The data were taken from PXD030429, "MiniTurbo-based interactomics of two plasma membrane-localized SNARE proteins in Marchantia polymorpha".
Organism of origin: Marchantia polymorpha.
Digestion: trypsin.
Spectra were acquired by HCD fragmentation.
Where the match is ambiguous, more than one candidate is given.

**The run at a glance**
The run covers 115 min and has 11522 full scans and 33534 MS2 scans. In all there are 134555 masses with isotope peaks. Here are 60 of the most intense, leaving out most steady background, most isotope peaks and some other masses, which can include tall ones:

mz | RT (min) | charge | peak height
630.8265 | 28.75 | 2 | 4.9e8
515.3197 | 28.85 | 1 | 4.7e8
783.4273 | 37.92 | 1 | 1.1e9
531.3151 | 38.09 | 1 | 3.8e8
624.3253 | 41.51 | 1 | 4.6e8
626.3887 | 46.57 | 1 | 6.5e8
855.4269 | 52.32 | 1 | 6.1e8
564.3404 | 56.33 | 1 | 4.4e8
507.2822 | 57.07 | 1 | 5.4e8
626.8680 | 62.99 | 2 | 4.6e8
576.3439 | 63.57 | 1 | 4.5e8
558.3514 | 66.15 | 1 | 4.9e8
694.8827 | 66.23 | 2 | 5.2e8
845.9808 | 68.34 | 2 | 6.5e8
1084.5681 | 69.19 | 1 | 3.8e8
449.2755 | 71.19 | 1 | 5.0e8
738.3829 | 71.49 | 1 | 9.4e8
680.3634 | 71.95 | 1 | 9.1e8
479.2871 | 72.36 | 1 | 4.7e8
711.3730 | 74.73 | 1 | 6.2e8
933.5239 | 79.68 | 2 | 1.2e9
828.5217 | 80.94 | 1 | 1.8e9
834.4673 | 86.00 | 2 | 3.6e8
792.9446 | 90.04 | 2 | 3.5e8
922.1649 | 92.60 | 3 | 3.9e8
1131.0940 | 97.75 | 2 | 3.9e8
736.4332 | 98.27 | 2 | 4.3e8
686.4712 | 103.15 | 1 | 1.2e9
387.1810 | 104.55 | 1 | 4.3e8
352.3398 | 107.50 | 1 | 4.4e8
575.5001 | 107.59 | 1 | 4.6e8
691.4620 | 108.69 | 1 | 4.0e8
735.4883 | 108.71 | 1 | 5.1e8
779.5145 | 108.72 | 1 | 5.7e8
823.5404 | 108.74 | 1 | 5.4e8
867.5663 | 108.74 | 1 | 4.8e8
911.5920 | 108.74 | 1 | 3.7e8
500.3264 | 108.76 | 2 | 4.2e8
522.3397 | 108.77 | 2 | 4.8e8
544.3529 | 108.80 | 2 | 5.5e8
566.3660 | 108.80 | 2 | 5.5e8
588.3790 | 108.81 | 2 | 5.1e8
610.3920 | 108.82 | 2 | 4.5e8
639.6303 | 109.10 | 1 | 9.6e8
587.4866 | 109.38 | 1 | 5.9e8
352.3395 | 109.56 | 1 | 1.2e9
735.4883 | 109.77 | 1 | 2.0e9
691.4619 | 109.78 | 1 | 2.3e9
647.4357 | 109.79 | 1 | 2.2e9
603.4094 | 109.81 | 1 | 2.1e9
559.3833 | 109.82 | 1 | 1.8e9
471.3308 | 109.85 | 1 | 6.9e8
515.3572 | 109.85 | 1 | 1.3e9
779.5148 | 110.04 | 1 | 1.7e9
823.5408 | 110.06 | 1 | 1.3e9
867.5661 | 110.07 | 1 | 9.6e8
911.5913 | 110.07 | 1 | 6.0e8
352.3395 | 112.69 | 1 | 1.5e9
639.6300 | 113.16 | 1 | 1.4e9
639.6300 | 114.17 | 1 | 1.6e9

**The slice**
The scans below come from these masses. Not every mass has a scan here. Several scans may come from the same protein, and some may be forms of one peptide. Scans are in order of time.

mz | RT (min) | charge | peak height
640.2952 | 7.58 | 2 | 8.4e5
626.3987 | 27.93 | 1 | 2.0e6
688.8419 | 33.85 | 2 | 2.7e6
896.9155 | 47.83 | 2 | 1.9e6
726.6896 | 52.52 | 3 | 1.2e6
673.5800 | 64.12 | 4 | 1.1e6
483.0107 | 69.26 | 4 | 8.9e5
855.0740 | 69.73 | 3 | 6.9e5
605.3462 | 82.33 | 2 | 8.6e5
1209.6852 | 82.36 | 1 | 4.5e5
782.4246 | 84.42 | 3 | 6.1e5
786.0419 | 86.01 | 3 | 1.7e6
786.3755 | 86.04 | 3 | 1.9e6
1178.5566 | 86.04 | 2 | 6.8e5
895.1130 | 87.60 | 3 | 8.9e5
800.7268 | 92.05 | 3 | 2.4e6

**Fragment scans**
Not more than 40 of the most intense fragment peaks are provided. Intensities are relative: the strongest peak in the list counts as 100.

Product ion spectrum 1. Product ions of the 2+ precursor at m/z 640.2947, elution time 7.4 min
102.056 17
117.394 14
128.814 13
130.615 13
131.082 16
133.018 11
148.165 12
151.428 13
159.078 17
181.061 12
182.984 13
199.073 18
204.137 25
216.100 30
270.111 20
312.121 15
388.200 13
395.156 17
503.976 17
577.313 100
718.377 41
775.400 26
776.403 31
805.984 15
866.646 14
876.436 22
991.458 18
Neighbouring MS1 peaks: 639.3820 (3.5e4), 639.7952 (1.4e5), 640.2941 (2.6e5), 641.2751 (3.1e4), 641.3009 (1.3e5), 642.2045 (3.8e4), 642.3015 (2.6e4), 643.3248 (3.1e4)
Fragment matches: 102.056: imm(E) | 131.082: a2+ | 159.078: b2+ | 204.137: y2+ | 270.111: b3-H2O+ | 388.200: y8++ | 718.377: y7+ | 775.400: y8+ | 776.403: y8+ M+1 | 876.436: y9+ | 991.458: y10+
Sequence: ASEDTGPTSTQGK isolated at M+1
Confidence in the match: 99%
Source protein: Uncharacterized protein (MARPO_0012s0024, A0A2R6XJ02)

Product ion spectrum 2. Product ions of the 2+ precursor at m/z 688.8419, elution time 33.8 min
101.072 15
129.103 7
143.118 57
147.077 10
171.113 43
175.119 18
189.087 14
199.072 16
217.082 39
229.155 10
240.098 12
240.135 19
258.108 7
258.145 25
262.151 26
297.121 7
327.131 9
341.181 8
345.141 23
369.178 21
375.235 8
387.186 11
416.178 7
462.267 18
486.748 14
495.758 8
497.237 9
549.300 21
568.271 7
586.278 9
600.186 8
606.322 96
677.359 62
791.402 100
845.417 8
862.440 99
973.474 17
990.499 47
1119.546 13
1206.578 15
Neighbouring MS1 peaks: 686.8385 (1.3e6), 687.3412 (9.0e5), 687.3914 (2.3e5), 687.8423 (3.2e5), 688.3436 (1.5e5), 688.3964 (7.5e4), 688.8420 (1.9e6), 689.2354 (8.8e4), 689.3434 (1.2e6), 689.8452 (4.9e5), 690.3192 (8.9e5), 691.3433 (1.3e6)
Fragment matches: 101.072: imm(Q) | 143.118: a2+ | 171.113: b2+ | 175.119: y1+ | 189.087: internal SE-CO | 199.072: internal SE-H2O | 217.082: internal SE | 240.098: internal EQ-H2O | 240.135: b3-H2O+ | 258.108: internal EQ | 258.145: b3+ | 262.151: y2+ | 327.131: internal SEQ-H2O | 345.141: internal SEQ | 369.178: b4-H2O+ | 375.235: y3+ | 387.186: b4+ | 416.178: internal SEQA | 462.267: y4+ | 486.748: y10-H2O++ | 495.758: y10++ | 497.237: b5-H2O+ | 549.300: y5+ | 568.271: b6-H2O+ | 586.278: b6+ | 606.322: y6+ | 677.359: y7+ | 791.402: y8+ | 845.417: y9-NH3+ | 862.440: y9+ | 973.474: y10-NH3+ | 990.499: y10+ | 1119.546: y11+ | 1206.578: y12+
Sequence: GLSEQANAGSSLSR
Confidence in the match: 99%
Source protein: Uncharacterized protein (MARPO_0012s0024, A0A2R6XJ02)

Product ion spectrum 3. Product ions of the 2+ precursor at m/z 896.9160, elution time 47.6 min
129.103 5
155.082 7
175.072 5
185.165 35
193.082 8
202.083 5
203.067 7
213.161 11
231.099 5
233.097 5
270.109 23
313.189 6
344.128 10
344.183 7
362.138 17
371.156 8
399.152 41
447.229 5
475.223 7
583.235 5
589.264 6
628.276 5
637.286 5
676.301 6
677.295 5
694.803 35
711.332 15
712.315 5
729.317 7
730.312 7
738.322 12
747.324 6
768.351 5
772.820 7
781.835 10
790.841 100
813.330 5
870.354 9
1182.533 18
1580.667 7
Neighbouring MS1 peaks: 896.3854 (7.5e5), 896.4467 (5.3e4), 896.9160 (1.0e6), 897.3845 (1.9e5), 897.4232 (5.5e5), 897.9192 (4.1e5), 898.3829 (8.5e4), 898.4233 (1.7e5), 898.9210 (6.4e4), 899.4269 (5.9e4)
Fragment matches: 155.082: internal PG | 175.072: y2-H2O+ | 185.165: a2+ | 193.082: y2+ | 203.067: internal DS | 213.161: b2+ | 270.109: internal PGD | 313.189: internal PSK | 399.152: internal PGDE | 583.235: internal PGDEPS | 781.835: y16-H2O++ | 790.841: y16++ | 813.330: y8+ | 870.354: y9+ | 1182.533: y12+ | 1580.667: y16+
Sequence: VIPGDEPSKGPSSSFDSS
Confidence in the match: 90%
Source protein: Uncharacterized protein (MARPO_0012s0024, A0A2R6XJ02)

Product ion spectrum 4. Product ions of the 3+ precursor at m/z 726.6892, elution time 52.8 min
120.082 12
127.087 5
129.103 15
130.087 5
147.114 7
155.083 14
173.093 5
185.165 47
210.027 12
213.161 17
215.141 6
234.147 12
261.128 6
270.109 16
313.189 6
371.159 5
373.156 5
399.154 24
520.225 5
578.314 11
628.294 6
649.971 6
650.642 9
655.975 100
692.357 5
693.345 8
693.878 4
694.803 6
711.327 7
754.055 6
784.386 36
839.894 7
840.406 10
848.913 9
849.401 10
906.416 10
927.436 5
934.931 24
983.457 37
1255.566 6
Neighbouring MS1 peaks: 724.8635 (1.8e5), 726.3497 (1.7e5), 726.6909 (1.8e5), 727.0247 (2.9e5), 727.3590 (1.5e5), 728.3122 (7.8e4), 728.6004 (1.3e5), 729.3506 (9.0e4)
Compared with scan 3, this peptide measures about 385.23 Da heavier. The peaks in common include that scan's b2+. Shifted by that mass, divided by the ion's charge: scan 3's y2+ to 578.314 (y6+ here), y9+ to 1255.566 (y13+ here), y16++ to 983.457 (y20++ here).
Fragment matches: 120.082: imm(F) | 127.087: internal PG-CO | 129.103: y1-H2O+ | 130.087: y1-NH3+ | 147.114: y1+ | 155.083: internal PG | 185.165: a2+ | 213.161: b2+ | 234.147: y2+ | 270.109: internal PGD | 313.189: internal PSK | 399.154: internal PGDE | 578.314: y6+ | 628.294: y13++ | 655.975: y20+++ | 693.345: y7+ | 784.386: y16++ | 839.894: y17-H2O++ | 840.406: y8+ | 848.913: y17++ | 906.416: y18++ | 927.436: y9+ | 934.931: y19++ | 983.457: y20++ | 1255.566: y13+
Sequence: VIPGDEPSKGPSSSFDSSGLSK
Confidence in the match: 99%
Source protein: Uncharacterized protein (MARPO_0012s0024, A0A2R6XJ02)

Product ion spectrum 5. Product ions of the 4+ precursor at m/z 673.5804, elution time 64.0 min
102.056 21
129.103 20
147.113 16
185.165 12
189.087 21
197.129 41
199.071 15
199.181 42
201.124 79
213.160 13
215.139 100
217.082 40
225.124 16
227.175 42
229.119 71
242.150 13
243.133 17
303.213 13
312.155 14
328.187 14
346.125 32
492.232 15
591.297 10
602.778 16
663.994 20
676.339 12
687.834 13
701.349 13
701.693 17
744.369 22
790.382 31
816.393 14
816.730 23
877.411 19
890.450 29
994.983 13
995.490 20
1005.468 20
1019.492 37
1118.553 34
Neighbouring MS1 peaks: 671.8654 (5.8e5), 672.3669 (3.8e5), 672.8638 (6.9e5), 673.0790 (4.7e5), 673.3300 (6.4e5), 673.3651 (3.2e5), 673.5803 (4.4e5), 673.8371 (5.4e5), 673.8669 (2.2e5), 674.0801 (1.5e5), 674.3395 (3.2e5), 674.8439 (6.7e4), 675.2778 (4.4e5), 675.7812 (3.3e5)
Fragment matches: 102.056: a1+ | 129.103: y1-H2O+ | 147.113: y1+ | 215.139: a2+ | 225.124: b2-H2O+ | 242.150: internal GIA | 243.133: b2+ | 303.213: y2+ | 312.155: b3-H2O+ | 346.125: internal SEE | 602.778: y11++ | 676.339: y6+ | 687.834: y13++ | 701.349: y20+++ | 744.369: y14++ | 790.382: y7+ | 816.393: y23+++ | 816.730: y23+++ M+1 | 994.983: y19++ | 995.490: y19++ M+1
Sequence: EISEELSNGDKLGIADEVNSGNDRK isolated at M+2
Confidence in the match: 90%
Source protein: Uncharacterized protein (MARPO_0012s0024, A0A2R6XJ02)

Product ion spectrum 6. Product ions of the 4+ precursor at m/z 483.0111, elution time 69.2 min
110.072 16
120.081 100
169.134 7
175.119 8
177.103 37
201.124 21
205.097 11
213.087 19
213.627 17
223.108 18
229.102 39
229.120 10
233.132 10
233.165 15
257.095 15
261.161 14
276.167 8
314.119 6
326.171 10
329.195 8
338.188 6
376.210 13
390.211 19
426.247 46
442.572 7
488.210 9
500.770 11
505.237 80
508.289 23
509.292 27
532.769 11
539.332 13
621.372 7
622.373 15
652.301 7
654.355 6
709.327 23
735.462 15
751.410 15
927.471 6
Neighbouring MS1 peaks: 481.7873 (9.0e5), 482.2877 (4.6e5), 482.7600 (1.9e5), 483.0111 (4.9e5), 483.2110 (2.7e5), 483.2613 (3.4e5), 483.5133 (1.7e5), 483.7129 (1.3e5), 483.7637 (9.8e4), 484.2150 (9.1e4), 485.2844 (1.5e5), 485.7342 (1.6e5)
Fragment matches: 110.072: imm(H) | 175.119: y1+ | 213.627: y4++ | 233.132: a2+ | 326.171: b3-CH4SO+ | 329.195: y3+ | 376.210: y7++ | 426.247: y4+ | 532.769: b9++ | 539.332: y5+ | 654.355: y6+ | 751.410: y7+ | 927.471: b8+
Sequence: M[Oxidation]LEPNRLGHIPDLPGPR isolated at M+1
Confidence in the match: 99%
Source protein: Uncharacterized protein (MARPO_0012s0024, A0A2R6XJ02)

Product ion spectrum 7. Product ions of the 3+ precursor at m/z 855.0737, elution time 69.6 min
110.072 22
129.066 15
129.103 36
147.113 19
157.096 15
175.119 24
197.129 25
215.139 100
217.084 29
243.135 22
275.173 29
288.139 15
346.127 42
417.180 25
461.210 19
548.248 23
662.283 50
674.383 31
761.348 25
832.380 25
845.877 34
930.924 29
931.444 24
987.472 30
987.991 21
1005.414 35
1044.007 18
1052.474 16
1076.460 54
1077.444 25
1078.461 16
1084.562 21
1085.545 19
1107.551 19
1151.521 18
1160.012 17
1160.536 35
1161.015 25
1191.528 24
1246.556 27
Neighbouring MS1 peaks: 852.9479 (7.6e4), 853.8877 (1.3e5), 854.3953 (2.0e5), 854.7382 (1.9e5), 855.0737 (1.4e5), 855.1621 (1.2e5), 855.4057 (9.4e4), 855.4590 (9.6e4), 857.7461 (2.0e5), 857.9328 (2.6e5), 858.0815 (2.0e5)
Fragment matches: 175.119: y1+ | 215.139: a2+ | 243.135: b2+ | 461.210: y4+ | 548.248: y5+ | 662.283: y6+ | 761.348: y7+ | 930.924: y18++ | 987.472: y19++ | 1005.414: y9+ | 1076.460: y10+ | 1151.521: y22-NH3++ | 1246.556: y12+
Sequence: EISEELSNGDKLGIADEVNSGNDR isolated at M+2
Confidence in the match: 90%
Source protein: Uncharacterized protein (MARPO_0012s0024, A0A2R6XJ02)

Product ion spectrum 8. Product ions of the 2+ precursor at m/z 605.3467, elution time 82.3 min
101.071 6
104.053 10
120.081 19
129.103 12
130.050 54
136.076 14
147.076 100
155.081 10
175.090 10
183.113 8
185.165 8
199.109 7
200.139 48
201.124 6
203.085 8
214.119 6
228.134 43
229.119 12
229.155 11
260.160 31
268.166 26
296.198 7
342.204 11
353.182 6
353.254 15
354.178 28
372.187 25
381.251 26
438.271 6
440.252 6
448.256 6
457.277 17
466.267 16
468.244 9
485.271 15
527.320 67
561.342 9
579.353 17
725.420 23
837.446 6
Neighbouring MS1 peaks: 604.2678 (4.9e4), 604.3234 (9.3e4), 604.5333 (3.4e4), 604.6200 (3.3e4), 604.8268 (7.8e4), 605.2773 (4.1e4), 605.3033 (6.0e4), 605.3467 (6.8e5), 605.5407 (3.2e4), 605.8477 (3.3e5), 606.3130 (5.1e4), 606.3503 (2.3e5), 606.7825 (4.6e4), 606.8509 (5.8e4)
Fragment matches: 101.071: imm(Q) | 130.050: y1-NH3+ | 147.076: y1+ | 155.081: internal PG | 183.113: internal LS-H2O | 199.109: internal PT | 200.139: a2+ | 201.124: internal LS | 228.134: b2+ | 260.160: y2+ | 268.166: internal GIP | 353.182: internal PTPG | 354.178: b4-H2O+ | 372.187: b4+ | 381.251: internal PGLI | 457.277: a5+ | 466.267: internal PTPGL | 468.244: b5-NH3+ | 485.271: b5+ | 527.320: y5+ | 579.353: internal PTPGLI | 725.420: y7+ | 837.446: b9+
Sequence: NLSGIPTPGLIQ
Confidence in the match: 99%
Source protein: Uncharacterized protein (MARPO_0012s0024, A0A2R6XJ02)

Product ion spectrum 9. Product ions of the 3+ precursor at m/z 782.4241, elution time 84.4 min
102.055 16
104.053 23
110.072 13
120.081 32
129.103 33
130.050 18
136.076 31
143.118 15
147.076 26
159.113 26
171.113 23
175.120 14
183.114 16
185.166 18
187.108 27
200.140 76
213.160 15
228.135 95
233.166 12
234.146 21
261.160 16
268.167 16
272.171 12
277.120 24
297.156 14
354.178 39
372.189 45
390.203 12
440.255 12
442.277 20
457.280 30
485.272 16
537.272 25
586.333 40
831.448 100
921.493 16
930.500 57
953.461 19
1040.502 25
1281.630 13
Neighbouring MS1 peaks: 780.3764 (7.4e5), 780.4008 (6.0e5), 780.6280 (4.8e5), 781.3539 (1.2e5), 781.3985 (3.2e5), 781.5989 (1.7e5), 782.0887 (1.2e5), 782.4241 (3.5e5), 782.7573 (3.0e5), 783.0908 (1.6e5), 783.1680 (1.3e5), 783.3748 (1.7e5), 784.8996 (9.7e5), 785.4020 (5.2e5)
Fragment matches: 102.055: imm(E) | 110.072: imm(H) | 129.103: y1-H2O+ | 143.118: internal GI-CO | 171.113: internal GI | 200.140: a2+ | 228.135: b2+ | 234.146: y2+ | 268.167: internal GIP | 297.156: b3-H2O+ | 354.178: b4-H2O+ | 372.189: b4+ | 457.280: a5+ | 485.272: b5+ | 831.448: y16++ | 921.493: y18-H2O++ | 930.500: y18++ | 1040.502: y10+
Sequence: NLSGIPTPGLIQLSPHGLEADSK isolated at M+1
Confidence in the match: 90%
Source protein: Uncharacterized protein (MARPO_0012s0024, A0A2R6XJ02)

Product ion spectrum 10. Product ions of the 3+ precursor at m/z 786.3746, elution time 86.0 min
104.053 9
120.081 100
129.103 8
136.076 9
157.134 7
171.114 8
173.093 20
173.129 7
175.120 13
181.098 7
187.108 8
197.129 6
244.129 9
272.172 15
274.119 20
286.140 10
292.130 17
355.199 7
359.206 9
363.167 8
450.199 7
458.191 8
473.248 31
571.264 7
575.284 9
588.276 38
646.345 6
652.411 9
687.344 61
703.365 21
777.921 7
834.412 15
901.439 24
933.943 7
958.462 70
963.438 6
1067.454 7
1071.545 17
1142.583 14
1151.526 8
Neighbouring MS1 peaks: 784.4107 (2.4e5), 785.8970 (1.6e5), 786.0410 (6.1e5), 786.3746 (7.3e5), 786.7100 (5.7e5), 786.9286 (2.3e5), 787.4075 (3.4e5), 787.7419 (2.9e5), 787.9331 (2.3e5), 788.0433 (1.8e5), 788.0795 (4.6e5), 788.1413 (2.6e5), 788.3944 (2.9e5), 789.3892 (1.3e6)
Fragment matches: 120.081: imm(F) | 171.114: internal LG | 175.120: y1+ | 272.172: y2+ | 274.119: b3-H2O+ | 286.140: internal LGD | 292.130: b3+ | 359.206: y3+ | 363.167: b4+ | 450.199: b5+ | 473.248: y4+ | 588.276: y5+ | 687.344: y6+ | 901.439: y8+ | 958.462: y9+ | 1071.545: y10+ | 1142.583: y11+
Sequence: GSFASSLESNSFALGDVVDNSPR isolated at M+1
Confidence in the match: 99%
Source protein: Uncharacterized protein (MARPO_0012s0024, A0A2R6XJ02)

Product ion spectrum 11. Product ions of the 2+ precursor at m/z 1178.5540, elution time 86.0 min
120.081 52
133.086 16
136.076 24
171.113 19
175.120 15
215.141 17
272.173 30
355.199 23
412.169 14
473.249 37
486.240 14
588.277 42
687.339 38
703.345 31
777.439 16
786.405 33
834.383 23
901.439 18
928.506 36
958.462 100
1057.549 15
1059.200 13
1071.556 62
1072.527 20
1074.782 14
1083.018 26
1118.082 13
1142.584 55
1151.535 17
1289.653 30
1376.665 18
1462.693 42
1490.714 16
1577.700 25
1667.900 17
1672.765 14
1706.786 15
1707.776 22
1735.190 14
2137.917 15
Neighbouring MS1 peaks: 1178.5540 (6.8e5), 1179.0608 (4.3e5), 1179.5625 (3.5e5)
Fragment matches: 120.081: imm(F) | 171.113: internal LG | 175.120: y1+ | 272.173: y2+ | 473.249: y4+ | 588.277: y5+ | 687.339: y6+ | 786.405: y7+ | 901.439: y8+ | 958.462: y9+ | 1071.556: y10+ | 1142.584: y11+ | 1289.653: y12+ | 1376.665: y13+ | 1490.714: y14+ | 1706.786: y16+ | 1707.776: y16+ M+1
Sequence: GSFASSLESNSFALGDVVDNSPR
Confidence in the match: 99%
Source protein: Uncharacterized protein (MARPO_0012s0024, A0A2R6XJ02)

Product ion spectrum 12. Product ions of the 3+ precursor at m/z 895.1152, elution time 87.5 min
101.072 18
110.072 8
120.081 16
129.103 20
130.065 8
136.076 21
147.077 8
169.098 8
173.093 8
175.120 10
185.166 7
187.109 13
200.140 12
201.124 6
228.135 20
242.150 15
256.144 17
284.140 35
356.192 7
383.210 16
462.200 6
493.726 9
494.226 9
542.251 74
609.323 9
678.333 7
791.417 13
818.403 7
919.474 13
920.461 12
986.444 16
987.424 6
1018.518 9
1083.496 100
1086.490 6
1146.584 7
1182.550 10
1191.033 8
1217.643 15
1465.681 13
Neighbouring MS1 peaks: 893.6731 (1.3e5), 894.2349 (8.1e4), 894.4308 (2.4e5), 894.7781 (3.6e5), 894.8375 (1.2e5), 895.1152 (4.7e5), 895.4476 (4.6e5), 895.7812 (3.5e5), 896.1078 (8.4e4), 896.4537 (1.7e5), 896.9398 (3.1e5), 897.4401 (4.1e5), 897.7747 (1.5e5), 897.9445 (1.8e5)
Fragment matches: 101.072: imm(Q) | 110.072: imm(H) | 120.081: imm(F) | 136.076: imm(Y) | 169.098: internal AP | 175.120: y1+ | 200.140: internal QV-CO | 228.135: internal QV | 242.150: internal QL | 256.144: internal PW-CO | 284.140: internal PW | 356.192: internal NQL | 383.210: internal PWV | 493.726: y8++ | 494.226: y8++ M+1 | 542.251: y9++ | 609.323: b11++ | 678.333: b6+ | 791.417: b7+ | 919.474: b8+ | 986.444: y8+ | 1083.496: y9+ | 1182.550: y10+ | 1217.643: b11+ | 1465.681: y12+
Sequence: GQHNQLLQVQAPWVPPYGSEFMR isolated at M+1
Confidence in the match: 90%
Source protein: Uncharacterized protein (MARPO_0012s0024, A0A2R6XJ02)

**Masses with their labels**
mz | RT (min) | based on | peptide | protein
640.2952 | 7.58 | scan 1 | ASEDTGPTSTQGK isolated at M+1 | Uncharacterized protein (A0A2R6XJ02)
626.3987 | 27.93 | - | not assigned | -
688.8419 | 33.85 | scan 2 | GLSEQANAGSSLSR | Uncharacterized protein (A0A2R6XJ02)
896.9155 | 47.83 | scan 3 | VIPGDEPSKGPSSSFDSS | Uncharacterized protein (A0A2R6XJ02)
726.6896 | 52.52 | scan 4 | VIPGDEPSKGPSSSFDSSGLSK | Uncharacterized protein (A0A2R6XJ02)
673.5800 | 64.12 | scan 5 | EISEELSNGDKLGIADEVNSGNDRK isolated at M+2 | Uncharacterized protein (A0A2R6XJ02)
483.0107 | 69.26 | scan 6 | M[Oxidation]LEPNRLGHIPDLPGPR isolated at M+1 | Uncharacterized protein (A0A2R6XJ02)
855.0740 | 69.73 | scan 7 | EISEELSNGDKLGIADEVNSGNDR isolated at M+2 | Uncharacterized protein (A0A2R6XJ02)
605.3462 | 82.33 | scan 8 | NLSGIPTPGLIQ | Uncharacterized protein (A0A2R6XJ02)
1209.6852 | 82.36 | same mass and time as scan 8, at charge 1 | NLSGIPTPGLIQ | Uncharacterized protein (A0A2R6XJ02)
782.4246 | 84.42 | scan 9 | NLSGIPTPGLIQLSPHGLEADSK isolated at M+1 | Uncharacterized protein (A0A2R6XJ02)
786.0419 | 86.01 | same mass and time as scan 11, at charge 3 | GSFASSLESNSFALGDVVDNSPR | Uncharacterized protein (A0A2R6XJ02)
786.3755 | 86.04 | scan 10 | GSFASSLESNSFALGDVVDNSPR isolated at M+1 | Uncharacterized protein (A0A2R6XJ02)
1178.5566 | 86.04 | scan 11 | GSFASSLESNSFALGDVVDNSPR | Uncharacterized protein (A0A2R6XJ02)
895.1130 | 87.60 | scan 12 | GQHNQLLQVQAPWVPPYGSEFMR isolated at M+1 | Uncharacterized protein (A0A2R6XJ02)
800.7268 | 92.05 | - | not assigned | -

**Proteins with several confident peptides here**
- Scans 1, 2, 3, 4, 5, 6, 7, 8, 9, 10, 11 and 12: 11 peptides of Uncharacterized protein (MARPO_0012s0024, A0A2R6XJ02). These scans cover residues 973-989, 1037-1059, 1099-1133, 1187-1211, 1237-1250, 1476-1498 and 1535-1557 of its 1561 residues.